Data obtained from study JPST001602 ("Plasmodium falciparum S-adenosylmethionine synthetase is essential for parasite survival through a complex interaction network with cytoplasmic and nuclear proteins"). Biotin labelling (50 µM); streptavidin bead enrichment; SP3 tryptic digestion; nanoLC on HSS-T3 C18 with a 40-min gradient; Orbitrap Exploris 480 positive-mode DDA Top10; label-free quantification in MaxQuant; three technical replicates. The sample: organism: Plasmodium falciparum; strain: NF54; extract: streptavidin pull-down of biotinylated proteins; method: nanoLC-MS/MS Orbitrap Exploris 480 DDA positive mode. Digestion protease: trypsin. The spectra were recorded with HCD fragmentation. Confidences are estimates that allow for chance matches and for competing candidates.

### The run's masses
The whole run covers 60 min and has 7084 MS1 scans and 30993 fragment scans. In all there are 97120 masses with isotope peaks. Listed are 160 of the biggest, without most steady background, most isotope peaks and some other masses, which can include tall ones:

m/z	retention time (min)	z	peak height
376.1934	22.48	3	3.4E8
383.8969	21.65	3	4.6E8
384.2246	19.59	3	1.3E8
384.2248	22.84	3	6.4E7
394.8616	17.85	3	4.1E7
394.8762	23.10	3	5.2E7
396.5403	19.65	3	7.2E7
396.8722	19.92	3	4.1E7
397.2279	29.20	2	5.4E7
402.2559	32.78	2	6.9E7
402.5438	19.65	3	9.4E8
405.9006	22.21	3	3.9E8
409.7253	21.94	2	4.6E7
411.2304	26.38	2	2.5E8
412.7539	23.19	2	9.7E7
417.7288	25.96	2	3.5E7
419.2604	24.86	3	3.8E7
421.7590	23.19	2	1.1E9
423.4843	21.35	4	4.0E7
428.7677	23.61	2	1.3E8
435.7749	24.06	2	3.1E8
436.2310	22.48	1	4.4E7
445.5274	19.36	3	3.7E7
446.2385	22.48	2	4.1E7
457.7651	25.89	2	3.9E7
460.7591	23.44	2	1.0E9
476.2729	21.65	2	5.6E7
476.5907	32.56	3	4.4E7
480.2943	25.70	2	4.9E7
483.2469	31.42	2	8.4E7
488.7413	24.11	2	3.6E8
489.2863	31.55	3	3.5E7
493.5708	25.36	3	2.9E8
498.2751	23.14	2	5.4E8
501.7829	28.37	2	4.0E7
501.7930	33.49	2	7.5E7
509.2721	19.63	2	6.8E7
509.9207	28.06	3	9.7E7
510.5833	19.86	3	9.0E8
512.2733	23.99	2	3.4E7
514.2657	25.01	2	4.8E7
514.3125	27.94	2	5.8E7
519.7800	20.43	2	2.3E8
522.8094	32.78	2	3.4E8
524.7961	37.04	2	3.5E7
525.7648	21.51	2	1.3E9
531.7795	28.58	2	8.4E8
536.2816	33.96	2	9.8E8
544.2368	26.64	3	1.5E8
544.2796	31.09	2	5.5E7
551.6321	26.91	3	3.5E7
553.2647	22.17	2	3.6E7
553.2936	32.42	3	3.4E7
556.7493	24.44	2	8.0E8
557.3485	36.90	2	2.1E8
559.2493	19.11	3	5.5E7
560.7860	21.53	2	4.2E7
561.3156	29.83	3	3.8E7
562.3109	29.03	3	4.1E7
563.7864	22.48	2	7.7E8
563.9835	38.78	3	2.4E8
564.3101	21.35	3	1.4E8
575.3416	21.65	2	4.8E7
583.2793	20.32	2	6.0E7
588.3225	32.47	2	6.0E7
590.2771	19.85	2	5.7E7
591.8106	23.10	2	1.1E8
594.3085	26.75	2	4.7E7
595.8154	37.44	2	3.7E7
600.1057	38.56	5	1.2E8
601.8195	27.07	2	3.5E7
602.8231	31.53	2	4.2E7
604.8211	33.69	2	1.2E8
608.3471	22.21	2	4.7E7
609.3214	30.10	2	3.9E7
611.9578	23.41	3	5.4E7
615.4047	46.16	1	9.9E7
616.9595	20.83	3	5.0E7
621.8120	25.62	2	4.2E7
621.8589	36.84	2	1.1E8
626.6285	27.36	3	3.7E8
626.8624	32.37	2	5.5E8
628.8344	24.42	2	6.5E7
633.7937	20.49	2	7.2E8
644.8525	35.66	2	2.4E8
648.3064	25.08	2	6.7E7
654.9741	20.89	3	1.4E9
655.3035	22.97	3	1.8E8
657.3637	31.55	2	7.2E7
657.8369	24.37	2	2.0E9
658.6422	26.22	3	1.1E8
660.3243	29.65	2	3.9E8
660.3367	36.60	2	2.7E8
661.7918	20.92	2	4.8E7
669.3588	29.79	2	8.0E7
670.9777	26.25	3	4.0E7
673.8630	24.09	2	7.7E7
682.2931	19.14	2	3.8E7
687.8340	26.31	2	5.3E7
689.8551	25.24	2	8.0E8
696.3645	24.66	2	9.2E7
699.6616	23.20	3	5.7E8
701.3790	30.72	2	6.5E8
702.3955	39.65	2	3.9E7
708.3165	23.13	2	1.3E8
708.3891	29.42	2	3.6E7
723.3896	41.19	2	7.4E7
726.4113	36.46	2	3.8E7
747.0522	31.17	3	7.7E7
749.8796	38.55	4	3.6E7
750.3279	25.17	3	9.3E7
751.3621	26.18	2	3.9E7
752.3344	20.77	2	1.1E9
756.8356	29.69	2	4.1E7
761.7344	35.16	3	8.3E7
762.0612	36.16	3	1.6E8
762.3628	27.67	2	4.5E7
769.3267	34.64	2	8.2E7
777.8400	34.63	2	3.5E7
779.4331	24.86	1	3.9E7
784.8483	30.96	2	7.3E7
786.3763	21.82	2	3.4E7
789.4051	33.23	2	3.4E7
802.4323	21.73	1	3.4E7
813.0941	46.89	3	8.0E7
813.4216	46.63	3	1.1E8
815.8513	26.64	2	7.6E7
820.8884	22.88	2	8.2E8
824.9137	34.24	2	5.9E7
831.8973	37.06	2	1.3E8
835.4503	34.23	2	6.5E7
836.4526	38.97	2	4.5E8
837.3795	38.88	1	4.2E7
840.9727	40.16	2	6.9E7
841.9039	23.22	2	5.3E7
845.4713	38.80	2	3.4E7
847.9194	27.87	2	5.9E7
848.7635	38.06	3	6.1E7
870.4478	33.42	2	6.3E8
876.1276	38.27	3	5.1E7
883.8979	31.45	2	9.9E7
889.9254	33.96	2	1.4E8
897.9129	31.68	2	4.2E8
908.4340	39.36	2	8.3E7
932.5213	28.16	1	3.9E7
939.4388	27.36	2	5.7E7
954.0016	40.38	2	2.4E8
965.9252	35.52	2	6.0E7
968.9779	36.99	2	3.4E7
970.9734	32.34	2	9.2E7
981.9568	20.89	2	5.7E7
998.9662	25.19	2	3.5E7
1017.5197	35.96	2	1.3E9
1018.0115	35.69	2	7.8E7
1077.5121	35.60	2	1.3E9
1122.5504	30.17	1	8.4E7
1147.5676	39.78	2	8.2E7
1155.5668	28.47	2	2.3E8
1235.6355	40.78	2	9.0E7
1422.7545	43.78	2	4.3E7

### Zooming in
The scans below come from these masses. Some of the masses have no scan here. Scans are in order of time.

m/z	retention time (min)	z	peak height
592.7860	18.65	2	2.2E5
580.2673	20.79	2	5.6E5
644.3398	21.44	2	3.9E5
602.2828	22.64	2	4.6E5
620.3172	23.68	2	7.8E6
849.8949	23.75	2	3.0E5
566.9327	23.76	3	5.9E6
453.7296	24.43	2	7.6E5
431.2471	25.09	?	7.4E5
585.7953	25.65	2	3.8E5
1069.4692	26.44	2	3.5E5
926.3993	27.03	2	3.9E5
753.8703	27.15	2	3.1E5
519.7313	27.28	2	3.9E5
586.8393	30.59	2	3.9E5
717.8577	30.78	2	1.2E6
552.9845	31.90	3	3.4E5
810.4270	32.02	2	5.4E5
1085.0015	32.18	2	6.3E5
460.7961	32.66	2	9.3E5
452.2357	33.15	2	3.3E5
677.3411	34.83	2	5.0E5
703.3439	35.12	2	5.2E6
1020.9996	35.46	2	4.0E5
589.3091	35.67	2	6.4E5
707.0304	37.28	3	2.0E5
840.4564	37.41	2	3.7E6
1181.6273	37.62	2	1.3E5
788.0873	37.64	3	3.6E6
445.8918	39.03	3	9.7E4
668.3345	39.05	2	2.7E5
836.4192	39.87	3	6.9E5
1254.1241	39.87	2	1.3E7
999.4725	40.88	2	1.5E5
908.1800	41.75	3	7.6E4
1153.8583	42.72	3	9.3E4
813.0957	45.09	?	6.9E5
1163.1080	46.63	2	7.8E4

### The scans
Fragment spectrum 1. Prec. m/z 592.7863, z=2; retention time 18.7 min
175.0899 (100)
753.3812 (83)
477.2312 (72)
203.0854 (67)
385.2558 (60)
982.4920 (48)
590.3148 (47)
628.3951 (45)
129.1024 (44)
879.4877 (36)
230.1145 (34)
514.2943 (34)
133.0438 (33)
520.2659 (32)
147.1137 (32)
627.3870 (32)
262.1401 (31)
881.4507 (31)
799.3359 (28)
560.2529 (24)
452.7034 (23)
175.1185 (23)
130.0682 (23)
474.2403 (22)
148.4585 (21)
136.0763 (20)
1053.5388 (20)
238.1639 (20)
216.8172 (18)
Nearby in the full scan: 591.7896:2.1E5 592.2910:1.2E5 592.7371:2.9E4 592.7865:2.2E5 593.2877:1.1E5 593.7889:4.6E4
Peak assignments:
| m/z | ion |
|---|---|
| 147.1137 | y1 +K |
| 262.1401 | y2 +D |
| 477.2312 | y4 +SQ |
| 590.3148 | y5 +I |
| 753.3812 | y6 +Y |
| 881.4507 | y7 +Q |
| 982.4920 | y8 +T |
| 1053.5388 | y9 +A |
| 203.0854 | b2 +MA |
| 129.1024 | y1-H2O |
| 175.0899 | a2 |
| 230.1145 | TQ internal |
| 136.0763 | imm. Y |
Likeliest peptide: MATQYISQDK
Match confidence: 0.99

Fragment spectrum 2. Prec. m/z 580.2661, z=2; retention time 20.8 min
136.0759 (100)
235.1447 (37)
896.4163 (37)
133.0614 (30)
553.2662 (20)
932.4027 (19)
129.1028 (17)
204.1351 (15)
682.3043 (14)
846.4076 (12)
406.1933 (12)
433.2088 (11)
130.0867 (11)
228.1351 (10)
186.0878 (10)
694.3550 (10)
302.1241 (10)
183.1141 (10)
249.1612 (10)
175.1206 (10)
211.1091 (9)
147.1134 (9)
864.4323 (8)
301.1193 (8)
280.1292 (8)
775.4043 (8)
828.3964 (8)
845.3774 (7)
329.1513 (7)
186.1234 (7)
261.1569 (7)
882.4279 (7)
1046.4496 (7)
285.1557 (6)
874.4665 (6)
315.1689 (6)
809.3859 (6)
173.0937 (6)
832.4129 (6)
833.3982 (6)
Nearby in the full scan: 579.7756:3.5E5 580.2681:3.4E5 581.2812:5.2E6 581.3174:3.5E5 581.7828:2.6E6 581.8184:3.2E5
Peak assignments:
| m/z | ion |
|---|---|
| 147.1134 | y1 +K |
| 204.1351 | y2 +G |
| 406.1933 | y4 +SD |
| 553.2662 | y5 +F |
| 682.3043 | y6 +E |
| 845.3774 | y7 +Y |
| 932.4027 | y8 +S |
| 1046.4496 | y9 +N |
| 228.1351 | b2 +LN |
| 315.1689 | b3 +S |
| 129.1028 | y1-H2O |
| 130.0867 | y1-NH3 |
| 186.1234 | y2-H2O |
| 211.1091 | b2-NH3 |
| 136.0759 | imm. Y |
Likeliest peptide: LNSYEFSDGK
Match confidence: 0.99

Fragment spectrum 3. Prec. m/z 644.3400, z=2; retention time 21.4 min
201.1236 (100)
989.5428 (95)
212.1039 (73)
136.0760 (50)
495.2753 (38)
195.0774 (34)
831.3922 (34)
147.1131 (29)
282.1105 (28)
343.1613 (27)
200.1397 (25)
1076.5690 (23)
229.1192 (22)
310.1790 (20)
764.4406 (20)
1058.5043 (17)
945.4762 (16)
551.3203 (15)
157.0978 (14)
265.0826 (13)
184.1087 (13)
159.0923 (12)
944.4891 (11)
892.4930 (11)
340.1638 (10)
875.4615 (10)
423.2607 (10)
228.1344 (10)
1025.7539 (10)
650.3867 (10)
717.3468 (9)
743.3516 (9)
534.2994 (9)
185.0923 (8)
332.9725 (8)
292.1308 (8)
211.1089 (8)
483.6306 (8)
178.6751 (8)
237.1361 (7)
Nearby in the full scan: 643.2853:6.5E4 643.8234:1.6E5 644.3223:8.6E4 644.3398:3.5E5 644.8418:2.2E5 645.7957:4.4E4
Peak assignments:
| m/z | ion |
|---|---|
| 147.1131 | y1 +K |
| 310.1790 | y2 +Y |
| 423.2607 | y3 +L |
| 551.3203 | y4 +Q |
| 650.3867 | y5 +V |
| 764.4406 | y6 +N |
| 892.4930 | y7 +Q |
| 989.5428 | y8 +P |
| 495.2753 | y8 2+ |
| 1076.5690 | y9 +S |
| 212.1039 | b2 +NP |
| 534.2994 | y4-NH3 |
| 875.4615 | y7-NH3 |
| 195.0774 | b2-NH3 |
| 282.1105 | b3-NH3 |
| 184.1087 | a2 |
| 157.0978 | PS-CO internal |
| 185.0923 | PS internal |
| 200.1397 | VQ-CO internal |
| 228.1344 | VQ internal |
| 340.1638 | PQN internal |
| 136.0760 | imm. Y |
Likeliest peptide: NPSPQNVQLYK
Match confidence: 0.99

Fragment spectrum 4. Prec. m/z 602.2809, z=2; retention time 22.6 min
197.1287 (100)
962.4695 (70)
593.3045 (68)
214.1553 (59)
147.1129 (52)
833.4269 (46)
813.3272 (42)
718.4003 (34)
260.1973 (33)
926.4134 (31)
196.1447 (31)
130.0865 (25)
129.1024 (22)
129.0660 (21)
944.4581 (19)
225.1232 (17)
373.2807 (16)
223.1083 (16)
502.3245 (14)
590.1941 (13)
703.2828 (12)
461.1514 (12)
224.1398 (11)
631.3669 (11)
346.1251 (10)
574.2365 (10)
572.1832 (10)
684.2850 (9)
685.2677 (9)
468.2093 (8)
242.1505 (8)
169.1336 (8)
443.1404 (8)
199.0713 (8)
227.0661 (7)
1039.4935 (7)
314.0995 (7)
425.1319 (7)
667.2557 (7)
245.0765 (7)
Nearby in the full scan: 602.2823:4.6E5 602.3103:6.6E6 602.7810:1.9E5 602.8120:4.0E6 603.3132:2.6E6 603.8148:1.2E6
Peak assignments:
| m/z | ion |
|---|---|
| 147.1129 | y1 +K |
| 129.1024 | y1-H2O |
| 130.0865 | y1-NH3 |
| 223.1083 | a2 |
Likeliest peptide: SYDSQFIDTK
Match confidence: 0.60
Next best: TDGDYDYLIK via the M+1 peak (0.10)
Further peaks fit a co-eluting peptide: QIEDSEEIIK (2+), giving b2 242.1505, y2 260.1973, y3 373.2807, y4 502.3245, y5 631.3669, y6 718.4003, y7 833.4269, y8 962.4695

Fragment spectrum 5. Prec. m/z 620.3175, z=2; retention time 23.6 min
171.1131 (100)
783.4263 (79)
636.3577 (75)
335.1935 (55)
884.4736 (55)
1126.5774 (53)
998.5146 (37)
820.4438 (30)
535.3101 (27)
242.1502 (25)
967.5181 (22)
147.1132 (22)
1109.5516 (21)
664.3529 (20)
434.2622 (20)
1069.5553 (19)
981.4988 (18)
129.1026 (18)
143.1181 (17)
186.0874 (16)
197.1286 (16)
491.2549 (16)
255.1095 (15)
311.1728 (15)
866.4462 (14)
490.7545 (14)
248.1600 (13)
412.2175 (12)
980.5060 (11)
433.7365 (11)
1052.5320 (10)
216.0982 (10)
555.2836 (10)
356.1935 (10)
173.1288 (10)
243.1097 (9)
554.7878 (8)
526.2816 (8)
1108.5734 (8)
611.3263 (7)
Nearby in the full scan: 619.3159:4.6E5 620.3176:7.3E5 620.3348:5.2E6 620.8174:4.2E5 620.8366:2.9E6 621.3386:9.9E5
Peak assignments:
| m/z | ion |
|---|---|
| 147.1132 | y1 +K |
| 664.3529 | y6 |
| 820.4438 | y8 +GV |
| 967.5181 | y9 +F |
| 129.1026 | y1-H2O |
| 1108.5734 | y11-NH3 |
| 554.7878 | y11-NH3 2+ |
| 255.1095 | b3-H2O |
Likeliest peptide: NGTFGVTSSIEK
Match confidence: 0.90
Further peaks fit a co-eluting peptide: LGANTFTTVSTK (2+), giving b2 171.1131, b3 242.1502, y2 248.1600, y3 335.1935, b4 356.1935, y4 434.2622, y5 535.3101, y6 636.3577, y7 783.4263, y8 884.4736, y9 998.5146, y10 1069.5553, y11 1126.5774

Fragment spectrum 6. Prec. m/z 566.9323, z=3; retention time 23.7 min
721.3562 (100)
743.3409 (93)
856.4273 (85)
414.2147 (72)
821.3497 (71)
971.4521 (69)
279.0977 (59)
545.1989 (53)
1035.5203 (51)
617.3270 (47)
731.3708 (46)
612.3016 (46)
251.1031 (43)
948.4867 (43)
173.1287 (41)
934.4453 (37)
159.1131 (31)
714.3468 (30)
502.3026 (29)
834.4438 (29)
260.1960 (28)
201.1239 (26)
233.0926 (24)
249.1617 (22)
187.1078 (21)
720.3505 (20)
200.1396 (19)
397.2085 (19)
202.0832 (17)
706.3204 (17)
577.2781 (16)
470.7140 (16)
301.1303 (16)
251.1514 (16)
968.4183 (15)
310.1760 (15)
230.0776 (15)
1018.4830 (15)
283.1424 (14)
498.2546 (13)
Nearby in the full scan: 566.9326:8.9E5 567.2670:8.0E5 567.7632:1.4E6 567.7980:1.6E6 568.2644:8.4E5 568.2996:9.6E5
Peak assignments:
| m/z | ion |
|---|---|
| 260.1960 | y2 +IK |
| 502.3026 | y4 +NQ |
| 617.3270 | y5 +D |
| 731.3708 | y6 +N |
| 414.2147 | b3 +YIH |
| 577.2781 | b4 +Y |
| 706.3204 | b5 +E |
| 821.3497 | b6 +D |
| 968.4183 | b7 +F |
| 714.3468 | y6-NH3 |
| 249.1617 | a2 |
| 545.1989 | HYED internal |
Likeliest peptide: YIHYEDFNDNQIK
Match confidence: 0.99
Further peaks fit a co-eluting peptide: YDIMNTSYK (2+), giving b2 279.0977, y2 310.1760, y3 397.2085, y4 498.2546, y5 612.3016, y6 743.3409, y7 856.4273, y8 971.4521

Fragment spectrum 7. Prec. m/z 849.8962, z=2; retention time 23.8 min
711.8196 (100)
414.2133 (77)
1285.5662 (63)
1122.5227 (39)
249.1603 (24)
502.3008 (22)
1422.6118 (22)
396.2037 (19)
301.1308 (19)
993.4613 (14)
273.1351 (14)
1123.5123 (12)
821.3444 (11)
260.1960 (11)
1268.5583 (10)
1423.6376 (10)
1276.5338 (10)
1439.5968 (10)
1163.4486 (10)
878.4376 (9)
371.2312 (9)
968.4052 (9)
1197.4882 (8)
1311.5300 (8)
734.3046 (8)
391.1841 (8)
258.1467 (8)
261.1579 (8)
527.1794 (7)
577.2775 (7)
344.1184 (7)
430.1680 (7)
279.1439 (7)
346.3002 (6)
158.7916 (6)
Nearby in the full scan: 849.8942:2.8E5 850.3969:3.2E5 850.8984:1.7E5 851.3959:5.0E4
The same neutral mass as scan 6, in a different charge state and at about the same time. The peaks in common include scan 6's b3, b4, b6, b7, y2 and y4.
Peak assignments:
| m/z | ion |
|---|---|
| 260.1960 | y2 +IK |
| 502.3008 | y4 +NQ |
| 878.4376 | y7 +FND |
| 993.4613 | y8 +D |
| 1122.5227 | y9 +E |
| 1285.5662 | y10 +Y |
| 1422.6118 | y11 +H |
| 711.8196 | y11 2+ |
| 414.2133 | b3 +YIH |
| 577.2775 | b4 +Y |
| 821.3444 | b6 +ED |
| 968.4052 | b7 +F |
| 1197.4882 | b9 +ND |
| 1311.5300 | b10 +N |
| 1439.5968 | b11 +Q |
| 371.2312 | y3-NH3 |
| 1268.5583 | y10-NH3 |
| 396.2037 | b3-H2O |
| 249.1603 | a2 |
| 273.1351 | HY-CO internal |
| 301.1308 | HY internal |
| 344.1184 | NDN internal |
Likeliest peptide: YIHYEDFNDNQIK
Match confidence: 0.99

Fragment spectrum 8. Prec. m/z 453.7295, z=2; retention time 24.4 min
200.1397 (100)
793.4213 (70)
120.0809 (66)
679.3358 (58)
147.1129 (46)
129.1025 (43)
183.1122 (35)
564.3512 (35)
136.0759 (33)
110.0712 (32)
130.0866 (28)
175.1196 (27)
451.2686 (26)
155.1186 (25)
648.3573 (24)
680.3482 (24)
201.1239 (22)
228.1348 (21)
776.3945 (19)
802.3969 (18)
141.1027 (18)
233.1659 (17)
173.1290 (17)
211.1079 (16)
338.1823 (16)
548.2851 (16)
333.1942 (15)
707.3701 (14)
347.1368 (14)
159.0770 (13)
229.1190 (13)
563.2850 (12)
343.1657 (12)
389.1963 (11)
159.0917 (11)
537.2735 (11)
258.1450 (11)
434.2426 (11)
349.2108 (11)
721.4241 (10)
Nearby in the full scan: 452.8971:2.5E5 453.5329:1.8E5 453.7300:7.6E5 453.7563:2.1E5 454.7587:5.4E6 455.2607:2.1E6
Peak assignments:
| m/z | ion |
|---|---|
| 147.1129 | y1 +K |
| 333.1942 | y2 +W |
| 434.2426 | y3 +T |
| 548.2851 | y4 +N |
| 679.3358 | y5 +M |
| 228.1348 | b2 +NI |
| 129.1025 | y1-H2O |
| 130.0866 | y1-NH3 |
| 211.1079 | b2-NH3 |
| 200.1397 | a2 |
| 159.0917 | imm. W |
Likeliest peptide: NIMNTWK
Match confidence: 0.99
Further peaks fit a co-eluting peptide: INDILYR (2+), giving y1 175.1196, y2 338.1823, b3 343.1657, y3 451.2686, y4 564.3512, y6 793.4213

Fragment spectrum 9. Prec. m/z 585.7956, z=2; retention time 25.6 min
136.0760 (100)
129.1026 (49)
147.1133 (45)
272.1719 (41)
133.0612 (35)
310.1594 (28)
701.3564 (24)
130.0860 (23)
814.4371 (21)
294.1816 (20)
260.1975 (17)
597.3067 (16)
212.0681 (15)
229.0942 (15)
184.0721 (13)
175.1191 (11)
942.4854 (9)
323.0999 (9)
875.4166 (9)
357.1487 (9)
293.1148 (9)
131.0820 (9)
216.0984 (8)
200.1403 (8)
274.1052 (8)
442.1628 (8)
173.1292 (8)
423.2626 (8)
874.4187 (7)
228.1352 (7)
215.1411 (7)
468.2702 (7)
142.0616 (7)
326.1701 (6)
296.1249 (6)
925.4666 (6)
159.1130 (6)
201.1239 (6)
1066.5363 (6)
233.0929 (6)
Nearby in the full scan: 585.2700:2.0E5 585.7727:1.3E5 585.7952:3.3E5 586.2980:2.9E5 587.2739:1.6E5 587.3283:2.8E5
Peak assignments:
| m/z | ion |
|---|---|
| 147.1133 | y1 +K |
| 260.1975 | y2 +L |
| 423.2626 | y3 +Y |
| 701.3564 | y5 +DY |
| 814.4371 | y6 +I |
| 942.4854 | y7 +Q |
| 229.0942 | b2 +NN |
| 357.1487 | b3 +Q |
| 129.1026 | y1-H2O |
| 130.0860 | y1-NH3 |
| 925.4666 | y7-NH3 |
| 212.0681 | b2-NH3 |
| 442.1628 | DYY internal |
| 136.0760 | imm. Y |
Likeliest peptide: NNQIDYYLK
Match confidence: 0.99

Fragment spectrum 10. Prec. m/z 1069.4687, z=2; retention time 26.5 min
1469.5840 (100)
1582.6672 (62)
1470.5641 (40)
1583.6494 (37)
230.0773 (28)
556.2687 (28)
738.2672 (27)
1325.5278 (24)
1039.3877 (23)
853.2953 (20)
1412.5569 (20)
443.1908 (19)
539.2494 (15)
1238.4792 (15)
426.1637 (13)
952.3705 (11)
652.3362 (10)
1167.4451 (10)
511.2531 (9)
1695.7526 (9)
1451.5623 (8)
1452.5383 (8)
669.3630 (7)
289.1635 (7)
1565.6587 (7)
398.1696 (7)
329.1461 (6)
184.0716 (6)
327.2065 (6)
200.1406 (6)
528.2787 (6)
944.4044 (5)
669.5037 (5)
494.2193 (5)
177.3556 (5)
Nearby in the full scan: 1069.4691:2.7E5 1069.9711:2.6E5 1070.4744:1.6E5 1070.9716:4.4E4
Peak assignments:
| m/z | ion |
|---|---|
| 289.1635 | y2 +NR |
| 738.2672 | y5 +C(+57.02)C(+57.02)E |
| 853.2953 | y6 +D |
| 952.3705 | y7 +V |
| 1039.3877 | y8 +S |
| 1167.4451 | y9 +Q |
| 1238.4792 | y10 +A |
| 1325.5278 | y11 +S |
| 1412.5569 | y12 +S |
| 1469.5840 | y13 +G |
| 1582.6672 | y14 +L |
| 1695.7526 | y15 +I |
| 230.0773 | b2 +NN(+0.98) |
| 329.1461 | b3 +V |
| 443.1908 | b4 +N |
| 556.2687 | b5 +I |
| 669.3630 | b6 +L |
| 1451.5623 | y13-H2O |
| 1452.5383 | y13-NH3 |
| 1565.6587 | y14-NH3 |
| 426.1637 | b4-NH3 |
| 539.2494 | b5-NH3 |
| 652.3362 | b6-NH3 |
| 528.2787 | a5 |
| 327.2065 | VNI internal |
Likeliest peptide: NN(+0.98)VNILGSSAQSVDC(+57.02)C(+57.02)ENR
Match confidence: 0.90
Next best: N(+0.98)NVNILGSSAQSVDC(+57.02)C(+57.02)ENR (0.10)

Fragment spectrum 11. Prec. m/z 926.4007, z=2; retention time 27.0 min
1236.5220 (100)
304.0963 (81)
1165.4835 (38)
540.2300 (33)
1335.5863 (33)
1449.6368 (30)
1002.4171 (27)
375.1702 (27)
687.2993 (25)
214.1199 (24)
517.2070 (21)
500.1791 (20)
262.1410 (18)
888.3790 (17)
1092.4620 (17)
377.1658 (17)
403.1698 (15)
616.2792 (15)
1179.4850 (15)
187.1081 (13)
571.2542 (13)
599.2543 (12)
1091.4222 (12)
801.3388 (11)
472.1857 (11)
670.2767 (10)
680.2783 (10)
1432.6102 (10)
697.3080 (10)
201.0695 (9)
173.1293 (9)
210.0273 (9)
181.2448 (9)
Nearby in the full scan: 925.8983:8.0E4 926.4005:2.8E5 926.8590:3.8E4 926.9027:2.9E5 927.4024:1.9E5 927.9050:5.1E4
Peak assignments:
| m/z | ion |
|---|---|
| 262.1410 | y2 +DK |
| 377.1658 | y3 +D |
| 540.2300 | y4 +Y |
| 801.3388 | y6 +NF |
| 888.3790 | y7 +S |
| 1002.4171 | y8 +N |
| 1236.5220 | y10 +AY |
| 1335.5863 | y11 +V |
| 1449.6368 | y12 +N |
| 304.0963 | b3 +MGD |
| 403.1698 | b4 +V |
| 517.2070 | b5 +N |
| 616.2792 | b6 +V |
| 687.2993 | b7 +A |
| 1165.4835 | b11 |
| 1432.6102 | y12-NH3 |
| 500.1791 | b5-NH3 |
| 599.2543 | b6-NH3 |
| 670.2767 | b7-NH3 |
| 375.1702 | a4 |
| 214.1199 | VN internal |
Likeliest peptide: MGDVNVAYNSNFYDDK
Match confidence: 0.99

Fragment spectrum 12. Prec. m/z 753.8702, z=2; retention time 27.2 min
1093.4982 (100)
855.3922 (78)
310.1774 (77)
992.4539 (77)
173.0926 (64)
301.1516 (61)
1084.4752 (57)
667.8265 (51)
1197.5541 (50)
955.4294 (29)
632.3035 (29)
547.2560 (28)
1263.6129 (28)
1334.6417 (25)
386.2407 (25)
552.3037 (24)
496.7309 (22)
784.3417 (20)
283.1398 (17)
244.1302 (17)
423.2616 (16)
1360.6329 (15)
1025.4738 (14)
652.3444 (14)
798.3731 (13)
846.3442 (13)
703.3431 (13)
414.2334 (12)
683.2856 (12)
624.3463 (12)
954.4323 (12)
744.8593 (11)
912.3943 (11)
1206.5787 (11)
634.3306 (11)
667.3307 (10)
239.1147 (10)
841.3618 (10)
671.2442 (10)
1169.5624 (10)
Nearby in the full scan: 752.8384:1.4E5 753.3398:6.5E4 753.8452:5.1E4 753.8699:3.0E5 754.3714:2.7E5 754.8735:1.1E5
Peak assignments:
| m/z | ion |
|---|---|
| 310.1774 | y2 +YK |
| 423.2616 | y3 +L |
| 552.3037 | y4 +E |
| 667.3307 | y5 +D |
| 798.3731 | y6 +M |
| 855.3922 | y7 +G |
| 992.4539 | y8 +H |
| 496.7309 | y8 2+ |
| 1093.4982 | y9 +T |
| 547.2560 | y9 2+ |
| 1206.5787 | y10 +I |
| 1263.6129 | y11 +G |
| 632.3035 | y11 2+ |
| 1334.6417 | y12 +A |
| 667.8265 | y12 2+ |
| 703.3431 | y13 2+ +A |
| 173.0926 | b2 +TA |
| 244.1302 | b3 +A |
| 301.1516 | b4 +G |
| 414.2334 | b5 +I |
| 652.3444 | b7 +TH |
| 955.4294 | b10 +GMD |
| 1084.4752 | b11 +E |
| 1197.5541 | b12 +L |
| 1360.6329 | b13 +Y |
| 283.1398 | b4-H2O |
| 634.3306 | b7-H2O |
| 386.2407 | a5 |
| 624.3463 | a7 |
| 1169.5624 | a12 |
| 744.8593 | prec-H2O 2+ |
| 239.1147 | TH internal |
Likeliest peptide: TAAGITHGMDELYK
Match confidence: 0.99

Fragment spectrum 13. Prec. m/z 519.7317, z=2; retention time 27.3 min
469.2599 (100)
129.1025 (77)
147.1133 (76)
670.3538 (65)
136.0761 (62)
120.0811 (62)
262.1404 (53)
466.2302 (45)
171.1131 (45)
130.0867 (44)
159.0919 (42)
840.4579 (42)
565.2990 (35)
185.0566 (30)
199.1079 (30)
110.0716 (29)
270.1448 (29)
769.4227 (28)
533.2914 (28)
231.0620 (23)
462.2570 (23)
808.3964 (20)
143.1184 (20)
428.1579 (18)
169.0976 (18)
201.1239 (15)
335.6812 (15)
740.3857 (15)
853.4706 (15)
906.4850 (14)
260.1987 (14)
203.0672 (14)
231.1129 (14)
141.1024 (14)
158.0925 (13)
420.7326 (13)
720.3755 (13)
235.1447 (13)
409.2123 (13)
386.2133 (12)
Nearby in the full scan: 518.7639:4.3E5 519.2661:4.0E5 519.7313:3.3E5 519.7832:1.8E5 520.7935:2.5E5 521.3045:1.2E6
Peak assignments:
| m/z | ion |
|---|---|
| 147.1133 | y1 +K |
| 262.1404 | y2 +D |
| 409.2123 | y3 +F |
| 466.2302 | y4 +G |
| 565.2990 | y5 +V |
| 808.3964 | y7 +GW |
| 231.0620 | b2 +DD |
| 129.1025 | y1-H2O |
| 130.0867 | y1-NH3 |
| 203.0672 | a2 |
| 120.0811 | imm. F |
| 159.0919 | imm. W |
Likeliest peptide: DDGWVGFDK
Match confidence: 0.99

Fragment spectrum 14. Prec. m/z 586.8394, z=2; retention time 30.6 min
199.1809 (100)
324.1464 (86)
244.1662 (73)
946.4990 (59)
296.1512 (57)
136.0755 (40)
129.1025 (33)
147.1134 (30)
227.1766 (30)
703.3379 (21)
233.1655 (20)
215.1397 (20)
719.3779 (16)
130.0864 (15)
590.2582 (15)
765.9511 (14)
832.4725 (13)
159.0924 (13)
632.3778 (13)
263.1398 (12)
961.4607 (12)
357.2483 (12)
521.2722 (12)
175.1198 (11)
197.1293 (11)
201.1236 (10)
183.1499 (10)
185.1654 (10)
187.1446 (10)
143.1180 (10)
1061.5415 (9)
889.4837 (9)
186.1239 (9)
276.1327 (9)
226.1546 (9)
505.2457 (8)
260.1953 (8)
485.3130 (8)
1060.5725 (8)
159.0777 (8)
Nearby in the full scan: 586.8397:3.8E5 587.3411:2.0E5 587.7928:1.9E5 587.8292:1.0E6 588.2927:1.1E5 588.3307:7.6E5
Peak assignments:
| m/z | ion |
|---|---|
| 147.1134 | y1 +K |
| 244.1662 | y2 +P |
| 357.2483 | y3 +I |
| 485.3130 | y5 +GA |
| 632.3778 | y6 +F |
| 889.4837 | y8 +EQ |
| 946.4990 | y9 +G |
| 227.1766 | b2 +LL |
| 129.1025 | y1-H2O |
| 130.0864 | y1-NH3 |
| 226.1546 | y2-H2O |
| 199.1809 | a2 |
| 276.1327 | FGA internal |
Likeliest peptide: LLGEQFGAIPK
Match confidence: 0.99

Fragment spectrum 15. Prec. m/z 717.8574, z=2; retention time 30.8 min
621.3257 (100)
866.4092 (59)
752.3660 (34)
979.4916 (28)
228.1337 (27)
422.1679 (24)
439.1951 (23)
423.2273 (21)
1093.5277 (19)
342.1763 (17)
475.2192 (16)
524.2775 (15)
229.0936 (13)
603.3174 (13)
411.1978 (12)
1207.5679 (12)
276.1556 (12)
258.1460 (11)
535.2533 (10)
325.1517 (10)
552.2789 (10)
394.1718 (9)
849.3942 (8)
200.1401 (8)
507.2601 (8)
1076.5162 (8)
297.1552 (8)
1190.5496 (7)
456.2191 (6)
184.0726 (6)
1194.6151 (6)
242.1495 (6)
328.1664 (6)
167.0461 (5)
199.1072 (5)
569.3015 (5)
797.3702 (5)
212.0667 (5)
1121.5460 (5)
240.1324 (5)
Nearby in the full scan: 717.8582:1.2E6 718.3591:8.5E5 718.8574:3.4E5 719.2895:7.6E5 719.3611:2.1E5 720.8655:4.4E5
Peak assignments:
| m/z | ion |
|---|---|
| 276.1556 | y2 +EK |
| 423.2273 | y3 +F |
| 524.2775 | y4 +T |
| 621.3257 | y5 +P |
| 752.3660 | y6 +M |
| 866.4092 | y7 +N |
| 979.4916 | y8 +L |
| 1093.5277 | y9 +N |
| 1207.5679 | y10 +N |
| 228.1337 | b3 +GGL |
| 342.1763 | b4 +N |
| 456.2191 | b5 +N |
| 569.3015 | b6 +L |
| 258.1460 | y2-H2O |
| 603.3174 | y5-H2O |
| 849.3942 | y7-NH3 |
| 1076.5162 | y9-NH3 |
| 1190.5496 | y10-NH3 |
| 325.1517 | b4-NH3 |
| 439.1951 | b5-NH3 |
| 552.2789 | b6-NH3 |
| 797.3702 | b8-NH3 |
| 200.1401 | a3 |
| 199.1072 | PT internal |
| 229.0936 | NN internal |
| 475.2192 | PTFE internal |
Likeliest peptide: GGLNNLNMPTFEK
Match confidence: 0.99

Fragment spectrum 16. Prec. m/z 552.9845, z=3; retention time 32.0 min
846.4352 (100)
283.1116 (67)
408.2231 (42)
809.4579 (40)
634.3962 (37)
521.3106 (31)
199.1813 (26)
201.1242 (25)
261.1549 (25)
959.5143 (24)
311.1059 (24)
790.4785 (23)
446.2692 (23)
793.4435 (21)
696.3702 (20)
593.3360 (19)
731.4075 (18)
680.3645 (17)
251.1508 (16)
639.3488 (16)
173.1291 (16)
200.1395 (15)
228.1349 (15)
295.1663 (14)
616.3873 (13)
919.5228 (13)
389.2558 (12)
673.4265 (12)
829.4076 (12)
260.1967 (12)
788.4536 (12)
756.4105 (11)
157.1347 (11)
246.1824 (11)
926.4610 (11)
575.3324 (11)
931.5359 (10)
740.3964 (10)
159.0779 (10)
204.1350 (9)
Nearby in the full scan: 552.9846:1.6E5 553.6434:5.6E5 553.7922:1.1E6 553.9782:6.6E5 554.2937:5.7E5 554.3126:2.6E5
Peak assignments:
| m/z | ion |
|---|---|
| 246.1824 | y2 +VK |
| 173.1291 | y3 2+ +V |
| 673.4265 | y6 +NIT |
| 788.4536 | y7 +D |
| 680.3645 | y12 2+ |
| 793.4435 | y14 2+ +LL |
| 593.3360 | b6 |
| 756.4105 | b7 +Y |
| 575.3324 | b6-H2O |
| 157.1347 | a2 |
Likeliest peptide: ALLHSAYLDNITVVK
Match confidence: 0.99
Further peaks fit a co-eluting peptide: GEKPNLTEGVIIFGGK (3+), giving y2 204.1350, y3 261.1549, y4 408.2231, y5 521.3106, y6 634.3962, b6 639.3488, b7 740.3964, y9 919.5228, b9 926.4610

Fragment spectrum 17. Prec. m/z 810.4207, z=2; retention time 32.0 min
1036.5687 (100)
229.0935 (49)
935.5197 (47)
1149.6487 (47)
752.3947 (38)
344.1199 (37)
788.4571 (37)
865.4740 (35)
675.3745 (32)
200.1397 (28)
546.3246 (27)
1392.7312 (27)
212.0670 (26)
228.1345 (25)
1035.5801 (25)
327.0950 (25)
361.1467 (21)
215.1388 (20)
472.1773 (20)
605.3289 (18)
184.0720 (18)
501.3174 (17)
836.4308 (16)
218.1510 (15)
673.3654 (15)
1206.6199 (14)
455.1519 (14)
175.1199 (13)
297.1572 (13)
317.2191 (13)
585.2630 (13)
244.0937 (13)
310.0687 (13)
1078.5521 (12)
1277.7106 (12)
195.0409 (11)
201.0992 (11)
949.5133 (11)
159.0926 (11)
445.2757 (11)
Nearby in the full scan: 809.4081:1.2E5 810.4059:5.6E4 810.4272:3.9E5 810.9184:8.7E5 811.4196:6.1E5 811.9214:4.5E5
Peak assignments:
| m/z | ion |
|---|---|
| 175.1199 | y1 +R |
| 605.3289 | y5 |
| 752.3947 | y6 +F |
| 865.4740 | y7 +I |
| 1035.5801 | y9 +GL |
| 1149.6487 | y10 +N |
| 585.2630 | b5 |
| 215.1388 | a2 |
Likeliest peptide: EINNNGLIFTTVER
Match confidence: 0.90

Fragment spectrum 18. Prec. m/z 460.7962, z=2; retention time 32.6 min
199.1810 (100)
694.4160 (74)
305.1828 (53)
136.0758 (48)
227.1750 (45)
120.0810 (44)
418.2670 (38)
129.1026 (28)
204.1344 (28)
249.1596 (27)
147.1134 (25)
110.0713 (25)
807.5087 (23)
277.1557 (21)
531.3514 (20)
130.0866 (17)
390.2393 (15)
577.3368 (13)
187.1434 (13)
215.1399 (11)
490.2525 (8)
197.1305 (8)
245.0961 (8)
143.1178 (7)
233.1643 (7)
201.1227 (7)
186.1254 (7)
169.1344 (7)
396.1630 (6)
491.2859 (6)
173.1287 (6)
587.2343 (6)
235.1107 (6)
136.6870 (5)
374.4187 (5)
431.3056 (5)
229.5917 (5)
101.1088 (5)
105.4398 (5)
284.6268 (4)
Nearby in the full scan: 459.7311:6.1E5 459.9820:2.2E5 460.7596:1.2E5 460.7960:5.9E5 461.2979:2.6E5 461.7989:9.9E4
Peak assignments:
| m/z | ion |
|---|---|
| 147.1134 | y1 +K |
| 204.1344 | y2 +G |
| 305.1828 | y3 +T |
| 418.2670 | y4 +L |
| 531.3514 | y5 +I |
| 694.4160 | y6 +Y |
| 227.1750 | b2 +LL |
| 390.2393 | b3 +Y |
| 129.1026 | y1-H2O |
| 130.0866 | y1-NH3 |
| 186.1254 | y2-H2O |
| 201.1227 | y4-NH3 2+ |
| 199.1810 | a2 |
| 187.1434 | LT-CO internal |
| 197.1305 | LT-H2O internal |
| 215.1399 | LT internal |
| 249.1596 | LY-CO internal |
| 277.1557 | LY internal |
| 491.2859 | YILT internal |
| 101.1088 | imm. K |
| 136.0758 | imm. Y |
Likeliest peptide: LLYILTGK
Match confidence: 0.99

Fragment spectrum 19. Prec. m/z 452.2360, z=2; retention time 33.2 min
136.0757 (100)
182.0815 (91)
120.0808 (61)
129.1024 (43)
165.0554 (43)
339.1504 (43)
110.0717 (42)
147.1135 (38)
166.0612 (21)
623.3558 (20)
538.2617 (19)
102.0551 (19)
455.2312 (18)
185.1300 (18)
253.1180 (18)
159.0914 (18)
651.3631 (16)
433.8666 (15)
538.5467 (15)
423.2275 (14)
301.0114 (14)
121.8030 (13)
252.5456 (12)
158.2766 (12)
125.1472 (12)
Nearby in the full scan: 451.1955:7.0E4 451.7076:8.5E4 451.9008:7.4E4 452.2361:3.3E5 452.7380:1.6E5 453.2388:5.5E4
Peak assignments:
| m/z | ion |
|---|---|
| 182.0815 | y1 +Y |
| 253.1180 | y2 +A |
| 538.2617 | b4 |
| 651.3631 | b5 +I |
| 623.3558 | a5 |
| 185.1300 | IA internal |
| 120.0808 | imm. F |
| 136.0757 | imm. Y |
Likeliest peptide: KFDFIAY
Match confidence: 0.90

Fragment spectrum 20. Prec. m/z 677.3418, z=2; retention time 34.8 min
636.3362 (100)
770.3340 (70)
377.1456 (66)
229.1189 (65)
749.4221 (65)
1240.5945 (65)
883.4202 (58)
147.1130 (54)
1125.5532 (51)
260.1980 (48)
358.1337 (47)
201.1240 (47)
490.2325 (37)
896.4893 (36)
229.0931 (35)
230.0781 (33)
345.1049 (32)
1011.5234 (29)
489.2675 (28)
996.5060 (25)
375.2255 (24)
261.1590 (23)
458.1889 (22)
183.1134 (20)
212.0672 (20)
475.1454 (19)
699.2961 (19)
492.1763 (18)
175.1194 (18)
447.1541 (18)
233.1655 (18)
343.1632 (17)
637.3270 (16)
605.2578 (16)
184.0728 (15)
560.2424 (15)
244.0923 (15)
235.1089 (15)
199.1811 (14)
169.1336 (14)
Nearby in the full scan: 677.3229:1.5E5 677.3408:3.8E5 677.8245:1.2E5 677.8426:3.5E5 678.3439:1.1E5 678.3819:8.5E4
Peak assignments:
| m/z | ion |
|---|---|
| 147.1130 | y1 +K |
| 260.1980 | y2 +I |
| 375.2255 | y3 +D |
| 489.2675 | y4 +N |
| 636.3362 | y5 +F |
| 749.4221 | y6 +I |
| 896.4893 | y7 +F |
| 1011.5234 | y8 +D |
| 1125.5532 | y9 +N |
| 1240.5945 | y10 +D |
| 229.1189 | b2 +ID |
| 343.1632 | b3 +N |
| 458.1889 | b4 +D |
| 605.2578 | b5 +F |
| 201.1240 | a2 |
| 230.0781 | DN internal |
| 233.1655 | FI-CO internal |
| 261.1590 | FI internal |
| 345.1049 | DND internal |
| 377.1456 | NDF internal |
| 490.2325 | NDFI internal |
| 492.1763 | DNDF internal |
Likeliest peptide: IDNDFIFNDIK
Match confidence: 0.99

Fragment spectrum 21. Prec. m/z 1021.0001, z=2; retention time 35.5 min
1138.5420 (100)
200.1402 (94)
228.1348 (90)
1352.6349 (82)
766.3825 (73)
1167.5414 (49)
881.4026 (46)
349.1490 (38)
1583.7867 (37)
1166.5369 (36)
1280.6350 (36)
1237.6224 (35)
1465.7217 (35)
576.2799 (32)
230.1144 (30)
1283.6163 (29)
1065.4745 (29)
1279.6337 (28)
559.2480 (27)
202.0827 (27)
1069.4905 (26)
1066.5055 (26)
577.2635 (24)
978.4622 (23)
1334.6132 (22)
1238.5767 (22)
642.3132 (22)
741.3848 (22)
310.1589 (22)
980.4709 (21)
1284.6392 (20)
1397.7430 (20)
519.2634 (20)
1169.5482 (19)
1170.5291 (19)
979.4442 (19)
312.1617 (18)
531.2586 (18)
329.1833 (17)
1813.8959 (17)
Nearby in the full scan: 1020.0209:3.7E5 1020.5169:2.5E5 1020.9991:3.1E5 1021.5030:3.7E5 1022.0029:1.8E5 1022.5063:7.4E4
Peak assignments:
| m/z | ion |
|---|---|
| 766.3825 | y7 |
| 881.4026 | y8 +D |
| 980.4709 | y9 +V |
| 1138.5420 | y11 +GT |
| 1352.6349 | y13 +DV |
| 1465.7217 | y14 +I |
| 228.1348 | b2 +NI |
| 576.2799 | b5 +SNF |
| 559.2480 | b5-NH3 |
| 200.1402 | a2 |
| 202.0827 | SN internal |
| 349.1490 | SNF internal |
Likeliest peptide: NISNFIDVGTVDGFQGTEK
Match confidence: 0.90

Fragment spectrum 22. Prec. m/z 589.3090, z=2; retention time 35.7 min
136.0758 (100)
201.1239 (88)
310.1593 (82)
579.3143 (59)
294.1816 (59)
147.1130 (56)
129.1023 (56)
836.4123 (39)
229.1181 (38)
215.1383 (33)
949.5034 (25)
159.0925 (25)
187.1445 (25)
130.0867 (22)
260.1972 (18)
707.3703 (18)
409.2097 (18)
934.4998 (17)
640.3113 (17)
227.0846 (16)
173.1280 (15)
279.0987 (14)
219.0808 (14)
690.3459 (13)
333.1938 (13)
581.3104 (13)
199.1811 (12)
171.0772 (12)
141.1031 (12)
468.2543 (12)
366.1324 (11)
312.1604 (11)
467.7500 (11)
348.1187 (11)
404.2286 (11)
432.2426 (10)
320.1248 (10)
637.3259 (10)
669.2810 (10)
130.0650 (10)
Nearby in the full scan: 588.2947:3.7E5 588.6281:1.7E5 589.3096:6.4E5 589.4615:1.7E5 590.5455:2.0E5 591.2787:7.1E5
Peak assignments:
| m/z | ion |
|---|---|
| 147.1130 | y1 +K |
| 260.1972 | y2 +L |
| 432.2426 | y4 +GD |
| 579.3143 | y5 +F |
| 707.3703 | y6 +Q |
| 836.4123 | y7 +E |
| 949.5034 | y8 +L |
| 229.1181 | b2 +DL |
| 129.1023 | y1-H2O |
| 130.0867 | y1-NH3 |
| 690.3459 | y6-NH3 |
| 201.1239 | a2 |
| 320.1248 | FGD internal |
Likeliest peptide: DLLEQFGDLK
Match confidence: 0.99

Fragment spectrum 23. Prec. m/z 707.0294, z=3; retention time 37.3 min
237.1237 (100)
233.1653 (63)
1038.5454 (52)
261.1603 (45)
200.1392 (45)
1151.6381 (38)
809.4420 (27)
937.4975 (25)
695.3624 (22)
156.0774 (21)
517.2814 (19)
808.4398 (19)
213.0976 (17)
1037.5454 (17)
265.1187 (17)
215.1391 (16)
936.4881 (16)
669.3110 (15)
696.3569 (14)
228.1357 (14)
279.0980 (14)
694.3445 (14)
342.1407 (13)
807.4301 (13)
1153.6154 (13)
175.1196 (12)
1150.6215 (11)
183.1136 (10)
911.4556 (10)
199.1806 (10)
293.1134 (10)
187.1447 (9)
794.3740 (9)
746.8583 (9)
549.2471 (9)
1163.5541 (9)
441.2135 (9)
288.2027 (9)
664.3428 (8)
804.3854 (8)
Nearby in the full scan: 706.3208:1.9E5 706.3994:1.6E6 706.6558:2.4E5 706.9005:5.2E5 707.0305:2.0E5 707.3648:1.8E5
Peak assignments:
| m/z | ion |
|---|---|
| 156.0774 | y1 +H |
| 213.0976 | y2 +G |
| 342.1407 | y3 +E |
| 441.2135 | y4 +V |
| 669.3110 | y6 +DI |
| 911.4556 | y8 +IE |
| 228.1357 | b2 +NL |
| 200.1392 | a2 |
Likeliest peptide: NLSVVHSTQIEIEDIVEGH
Match confidence: 0.90

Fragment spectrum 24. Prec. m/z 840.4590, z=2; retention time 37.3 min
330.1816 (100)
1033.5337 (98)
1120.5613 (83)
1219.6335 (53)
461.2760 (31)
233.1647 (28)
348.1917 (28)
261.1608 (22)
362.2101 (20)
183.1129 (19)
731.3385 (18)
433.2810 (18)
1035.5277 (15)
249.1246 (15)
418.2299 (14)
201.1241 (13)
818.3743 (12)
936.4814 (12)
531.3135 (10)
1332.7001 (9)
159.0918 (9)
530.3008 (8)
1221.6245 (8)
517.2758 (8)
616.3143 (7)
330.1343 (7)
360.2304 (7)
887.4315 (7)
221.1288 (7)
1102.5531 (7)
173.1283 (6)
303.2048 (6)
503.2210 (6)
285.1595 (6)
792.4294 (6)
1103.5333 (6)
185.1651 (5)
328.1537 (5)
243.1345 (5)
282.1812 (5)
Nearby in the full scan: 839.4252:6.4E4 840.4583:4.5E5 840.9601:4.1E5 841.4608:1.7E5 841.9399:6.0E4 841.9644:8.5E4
Peak assignments:
| m/z | ion |
|---|---|
| 303.2048 | y3 +GVK |
| 418.2299 | y4 +D |
| 531.3135 | y5 +I |
| 792.4294 | y7 +NF |
| 936.4814 | y9 +GS |
| 1033.5337 | y10 +P |
| 517.2758 | y10 2+ |
| 1120.5613 | y11 +S |
| 1219.6335 | y12 +V |
| 201.1241 | b2 +VT |
| 348.1917 | b3 +F |
| 461.2760 | b4 +I |
| 1102.5531 | y11-H2O |
| 1103.5333 | y11-NH3 |
| 183.1129 | b2-H2O |
| 330.1816 | b3-H2O |
| 173.1283 | a2 |
| 433.2810 | a4 |
| 221.1288 | TF-CO internal |
| 233.1647 | FI-CO internal |
| 249.1246 | TF internal |
| 261.1608 | FI internal |
| 360.2304 | FIV internal |
| 362.2101 | TFI internal |
| 616.3143 | PGSNFI internal |
Likeliest peptide: VTFIVSPGSNFIDGVK
Match confidence: 0.99

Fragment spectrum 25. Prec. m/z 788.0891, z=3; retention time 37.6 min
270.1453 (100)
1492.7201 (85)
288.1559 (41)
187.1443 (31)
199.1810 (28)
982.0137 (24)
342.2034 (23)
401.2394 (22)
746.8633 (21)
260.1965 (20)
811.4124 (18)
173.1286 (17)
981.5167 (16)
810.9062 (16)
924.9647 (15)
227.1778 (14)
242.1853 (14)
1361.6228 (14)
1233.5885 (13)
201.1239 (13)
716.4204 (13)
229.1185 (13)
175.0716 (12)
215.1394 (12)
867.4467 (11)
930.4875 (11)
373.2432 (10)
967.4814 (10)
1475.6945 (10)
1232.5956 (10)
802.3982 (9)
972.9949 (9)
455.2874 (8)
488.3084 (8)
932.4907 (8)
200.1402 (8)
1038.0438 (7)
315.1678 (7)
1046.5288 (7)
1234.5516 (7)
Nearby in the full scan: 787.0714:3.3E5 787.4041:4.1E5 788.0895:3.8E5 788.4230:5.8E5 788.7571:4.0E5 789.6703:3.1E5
Peak assignments:
| m/z | ion |
|---|---|
| 260.1965 | y2 +LK |
| 488.3084 | y4 +EV |
| 716.4204 | y6 +LD |
| 932.4907 | y8 +TD |
| 1046.5288 | y9 +N |
| 1232.5956 | y11 +GE |
| 1492.7201 | y13 +PY |
| 746.8633 | y13 2+ |
| 810.9062 | y14 2+ +K |
| 867.4467 | y15 2+ +I |
| 924.9647 | y16 2+ +D |
| 981.5167 | y17 2+ +I |
| 1038.0438 | y18 2+ +I |
| 175.0716 | b2 +SS |
| 288.1559 | b3 +L |
| 401.2394 | b4 +I |
| 242.1853 | y2-H2O |
| 1475.6945 | y13-NH3 |
| 802.3982 | y14-NH3 2+ |
| 972.9949 | y17-NH3 2+ |
| 270.1453 | b3-H2O |
| 373.2432 | a4 |
| 173.1286 | SL-CO internal |
| 201.1239 | SL internal |
| 229.1185 | ID internal |
| 342.2034 | IID internal |
| 455.2874 | LIID internal |
| 811.4124 | y14 2+ isotope |
| 982.0137 | y17 2+ isotope |
| 1233.5885 | y11 isotope |
Likeliest peptide: SSLIIDIKPYGENTDLDEVLK
Match confidence: 0.99

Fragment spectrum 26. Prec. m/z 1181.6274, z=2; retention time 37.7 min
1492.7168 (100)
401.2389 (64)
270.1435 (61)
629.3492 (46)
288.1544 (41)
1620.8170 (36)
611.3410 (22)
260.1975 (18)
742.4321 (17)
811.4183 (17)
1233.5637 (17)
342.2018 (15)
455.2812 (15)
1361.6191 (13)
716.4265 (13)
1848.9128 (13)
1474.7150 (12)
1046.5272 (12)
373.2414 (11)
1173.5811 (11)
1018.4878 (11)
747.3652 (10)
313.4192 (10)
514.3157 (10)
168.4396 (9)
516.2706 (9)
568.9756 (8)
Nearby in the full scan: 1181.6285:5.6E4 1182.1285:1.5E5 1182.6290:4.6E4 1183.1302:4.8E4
The same neutral mass as scan 25, at another charge and at about the same time. Shared peaks include that scan's b3, b4, y2, y6, y9 and y13.
Peak assignments:
| m/z | ion |
|---|---|
| 260.1975 | y2 +LK |
| 716.4265 | y6 |
| 1046.5272 | y9 +NTD |
| 1492.7168 | y13 |
| 1620.8170 | y14 +K |
| 1848.9128 | y16 +DI |
| 288.1544 | b3 +SSL |
| 401.2389 | b4 +I |
| 514.3157 | b5 +I |
| 629.3492 | b6 +D |
| 742.4321 | b7 +I |
| 1474.7150 | y13-H2O |
| 270.1435 | b3-H2O |
| 611.3410 | b6-H2O |
| 373.2414 | a4 |
| 342.2018 | IID internal |
Likeliest peptide: SSLIIDIKPYGENTDLDEVLK
Match confidence: 0.90

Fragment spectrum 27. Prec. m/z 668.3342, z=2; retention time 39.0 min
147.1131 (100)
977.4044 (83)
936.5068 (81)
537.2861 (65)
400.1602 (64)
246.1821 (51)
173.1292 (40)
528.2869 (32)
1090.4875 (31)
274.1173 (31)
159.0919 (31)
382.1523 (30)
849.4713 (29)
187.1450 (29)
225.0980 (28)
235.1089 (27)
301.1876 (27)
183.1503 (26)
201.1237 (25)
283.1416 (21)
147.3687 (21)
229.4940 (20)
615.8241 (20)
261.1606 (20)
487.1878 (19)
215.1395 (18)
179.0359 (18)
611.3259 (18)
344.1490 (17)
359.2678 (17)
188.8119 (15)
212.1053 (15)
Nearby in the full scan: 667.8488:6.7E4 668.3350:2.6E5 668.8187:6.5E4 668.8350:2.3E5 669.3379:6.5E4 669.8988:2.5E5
Peak assignments:
| m/z | ion |
|---|---|
| 147.1131 | y1 +K |
| 246.1821 | y2 +V |
| 359.2678 | y3 +I |
| 849.4713 | y7 |
| 936.5068 | y8 +S |
| 537.2861 | y9 2+ +H |
| 400.1602 | b3 +DFH |
| 977.4044 | b8 |
| 1090.4875 | b9 +I |
| 382.1523 | b3-H2O |
| 235.1089 | a2 |
| 225.0980 | HS internal |
| 261.1606 | FL internal |
| 344.1490 | LDD internal |
Likeliest peptide: DFHSFLDDIVK
Match confidence: 0.99

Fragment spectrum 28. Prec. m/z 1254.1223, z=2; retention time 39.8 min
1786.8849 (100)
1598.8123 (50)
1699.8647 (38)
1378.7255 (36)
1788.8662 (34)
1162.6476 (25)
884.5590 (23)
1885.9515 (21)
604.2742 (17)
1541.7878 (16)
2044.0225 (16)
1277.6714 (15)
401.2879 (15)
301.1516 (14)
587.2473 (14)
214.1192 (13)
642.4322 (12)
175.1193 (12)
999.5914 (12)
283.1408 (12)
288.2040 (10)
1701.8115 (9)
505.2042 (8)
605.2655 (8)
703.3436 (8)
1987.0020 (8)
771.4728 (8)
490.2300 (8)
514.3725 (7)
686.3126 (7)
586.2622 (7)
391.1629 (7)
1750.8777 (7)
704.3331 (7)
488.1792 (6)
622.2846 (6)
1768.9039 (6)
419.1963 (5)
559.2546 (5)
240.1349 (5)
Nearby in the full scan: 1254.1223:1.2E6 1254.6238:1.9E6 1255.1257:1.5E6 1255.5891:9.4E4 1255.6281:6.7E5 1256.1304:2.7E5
Peak assignments:
| m/z | ion |
|---|---|
| 175.1193 | y1 +R |
| 288.2040 | y2 +L |
| 401.2879 | y3 +I |
| 514.3725 | y4 +I |
| 642.4322 | y5 +Q |
| 771.4728 | y6 +E |
| 884.5590 | y7 +L |
| 999.5914 | y8 +D |
| 1162.6476 | y9 +Y |
| 1277.6714 | y10 +D |
| 1378.7255 | y11 +T |
| 1541.7878 | y12 +Y |
| 1598.8123 | y13 +G |
| 1699.8647 | y14 +T |
| 1786.8849 | y15 +S |
| 1885.9515 | y16 +V |
| 1987.0020 | y17 +T |
| 2044.0225 | y18 +G |
| 214.1192 | b2 +VN |
| 301.1516 | b3 +S |
| 622.2846 | b6 +YGT |
| 283.1408 | b3-H2O |
| 604.2742 | b6-H2O |
| 703.3436 | b7-H2O |
| 704.3331 | b7-NH3 |
Likeliest peptide: VNSYGTVSTGYTDYDLEQIILR
Match confidence: 0.99

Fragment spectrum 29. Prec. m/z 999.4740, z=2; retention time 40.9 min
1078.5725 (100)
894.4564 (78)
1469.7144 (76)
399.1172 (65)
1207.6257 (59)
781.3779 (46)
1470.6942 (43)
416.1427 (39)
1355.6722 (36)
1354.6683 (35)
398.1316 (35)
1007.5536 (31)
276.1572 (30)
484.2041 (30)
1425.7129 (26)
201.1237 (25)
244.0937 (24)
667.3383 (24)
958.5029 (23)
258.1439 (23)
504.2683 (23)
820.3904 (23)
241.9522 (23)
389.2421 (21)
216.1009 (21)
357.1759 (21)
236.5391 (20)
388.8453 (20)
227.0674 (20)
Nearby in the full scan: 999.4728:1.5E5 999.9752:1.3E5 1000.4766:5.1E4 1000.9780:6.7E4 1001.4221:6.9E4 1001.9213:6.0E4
Peak assignments:
| m/z | ion |
|---|---|
| 276.1572 | y2 +EK |
| 389.2421 | y3 +I |
| 504.2683 | y4 +D |
| 667.3383 | y5 +Y |
| 781.3779 | y6 +N |
| 894.4564 | y7 +L |
| 1007.5536 | y8 +L |
| 1078.5725 | y9 +A |
| 1207.6257 | y10 +E |
| 1354.6683 | y11 +F |
| 1469.7144 | y12 +D |
| 244.0937 | b2 +QD |
| 416.1427 | b4 +GD |
| 258.1439 | y2-H2O |
| 227.0674 | b2-NH3 |
| 398.1316 | b4-H2O |
| 399.1172 | b4-NH3 |
| 216.1009 | a2 |
| 1355.6722 | y11 isotope |
Likeliest peptide: QDGDIDFEALLNYDIEK
Match confidence: 0.99

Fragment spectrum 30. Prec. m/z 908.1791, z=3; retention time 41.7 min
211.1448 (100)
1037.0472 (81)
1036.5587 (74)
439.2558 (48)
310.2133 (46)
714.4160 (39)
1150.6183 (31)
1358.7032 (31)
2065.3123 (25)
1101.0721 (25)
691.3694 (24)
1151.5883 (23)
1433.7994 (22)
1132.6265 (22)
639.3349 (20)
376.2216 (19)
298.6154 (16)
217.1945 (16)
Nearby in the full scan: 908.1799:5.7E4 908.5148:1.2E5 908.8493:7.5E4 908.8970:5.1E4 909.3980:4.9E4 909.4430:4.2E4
Peak assignments: none made
Likeliest peptide: unidentified

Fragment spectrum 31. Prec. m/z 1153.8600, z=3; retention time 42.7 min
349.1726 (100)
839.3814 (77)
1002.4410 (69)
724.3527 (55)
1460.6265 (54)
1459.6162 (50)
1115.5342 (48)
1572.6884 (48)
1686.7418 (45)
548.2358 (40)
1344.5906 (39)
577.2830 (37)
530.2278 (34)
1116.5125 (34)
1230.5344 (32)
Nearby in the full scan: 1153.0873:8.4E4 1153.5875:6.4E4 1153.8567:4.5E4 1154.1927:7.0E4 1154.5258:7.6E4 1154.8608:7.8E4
Peak assignments:
| m/z | ion |
|---|---|
| 349.1726 | y3 +SDK |
| 577.2830 | y5 +DI |
| 724.3527 | y6 +F |
| 839.3814 | y7 +D |
| 1002.4410 | y8 +Y |
| 1115.5342 | y9 +L |
| 1230.5344 | y10 +D |
| 1344.5906 | y11 +N |
| 1459.6162 | y12 +D |
| 1572.6884 | y13 +L |
| 1686.7418 | y14 +N |
| 548.2358 | b5-H2O |
| 1460.6265 | y12 isotope |
Likeliest peptide: VSEYSVINDNFGGYDLNLDNDLYDFDISDK
Match confidence: 0.90

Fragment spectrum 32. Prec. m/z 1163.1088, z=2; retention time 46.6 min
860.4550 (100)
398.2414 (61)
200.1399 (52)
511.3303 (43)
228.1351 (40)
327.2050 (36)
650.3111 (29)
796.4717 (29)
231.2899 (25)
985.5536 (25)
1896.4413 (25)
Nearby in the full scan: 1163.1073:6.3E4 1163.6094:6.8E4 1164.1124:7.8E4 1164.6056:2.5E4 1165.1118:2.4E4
Peak assignments:
| m/z | ion |
|---|---|
| 650.3111 | y5 |
| 860.4550 | y7 +PL |
| 228.1351 | b2 +NI |
| 327.2050 | b3 +V |
| 398.2414 | b4 +A |
| 511.3303 | b5 +L |
| 200.1399 | a2 |
Likeliest peptide: NIVALIIDSDYTFPLM(+15.99)ENIK
Match confidence: 0.90

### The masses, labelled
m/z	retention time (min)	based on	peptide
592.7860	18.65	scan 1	MATQYISQDK
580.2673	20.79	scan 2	LNSYEFSDGK
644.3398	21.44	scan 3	NPSPQNVQLYK
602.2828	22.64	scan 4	SYDSQFIDTK (uncertain)
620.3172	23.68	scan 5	NGTFGVTSSIEK
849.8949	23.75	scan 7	YIHYEDFNDNQIK
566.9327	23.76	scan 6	YIHYEDFNDNQIK
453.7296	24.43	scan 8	NIMNTWK
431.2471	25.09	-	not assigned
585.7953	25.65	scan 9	NNQIDYYLK
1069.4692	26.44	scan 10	NN(+0.98)VNILGSSAQSVDC(+57.02)C(+57.02)ENR (site uncertain)
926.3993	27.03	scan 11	MGDVNVAYNSNFYDDK
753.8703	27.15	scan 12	TAAGITHGMDELYK
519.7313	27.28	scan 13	DDGWVGFDK
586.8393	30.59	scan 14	LLGEQFGAIPK
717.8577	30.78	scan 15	GGLNNLNMPTFEK
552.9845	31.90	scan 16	ALLHSAYLDNITVVK
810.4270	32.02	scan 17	EINNNGLIFTTVER
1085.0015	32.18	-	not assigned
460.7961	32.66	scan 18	LLYILTGK
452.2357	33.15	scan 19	KFDFIAY
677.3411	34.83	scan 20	IDNDFIFNDIK
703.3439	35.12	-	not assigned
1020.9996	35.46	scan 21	NISNFIDVGTVDGFQGTEK
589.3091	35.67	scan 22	DLLEQFGDLK
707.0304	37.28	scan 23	NLSVVHSTQIEIEDIVEGH
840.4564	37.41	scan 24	VTFIVSPGSNFIDGVK
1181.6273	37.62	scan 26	SSLIIDIKPYGENTDLDEVLK
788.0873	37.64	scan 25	SSLIIDIKPYGENTDLDEVLK
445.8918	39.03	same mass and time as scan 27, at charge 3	DFHSFLDDIVK
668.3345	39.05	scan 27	DFHSFLDDIVK
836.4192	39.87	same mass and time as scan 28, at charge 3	VNSYGTVSTGYTDYDLEQIILR
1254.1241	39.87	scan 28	VNSYGTVSTGYTDYDLEQIILR
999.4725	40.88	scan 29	QDGDIDFEALLNYDIEK
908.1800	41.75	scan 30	not assigned
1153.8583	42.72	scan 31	VSEYSVINDNFGGYDLNLDNDLYDFDISDK
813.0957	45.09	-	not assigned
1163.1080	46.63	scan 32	NIVALIIDSDYTFPLM(+15.99)ENIK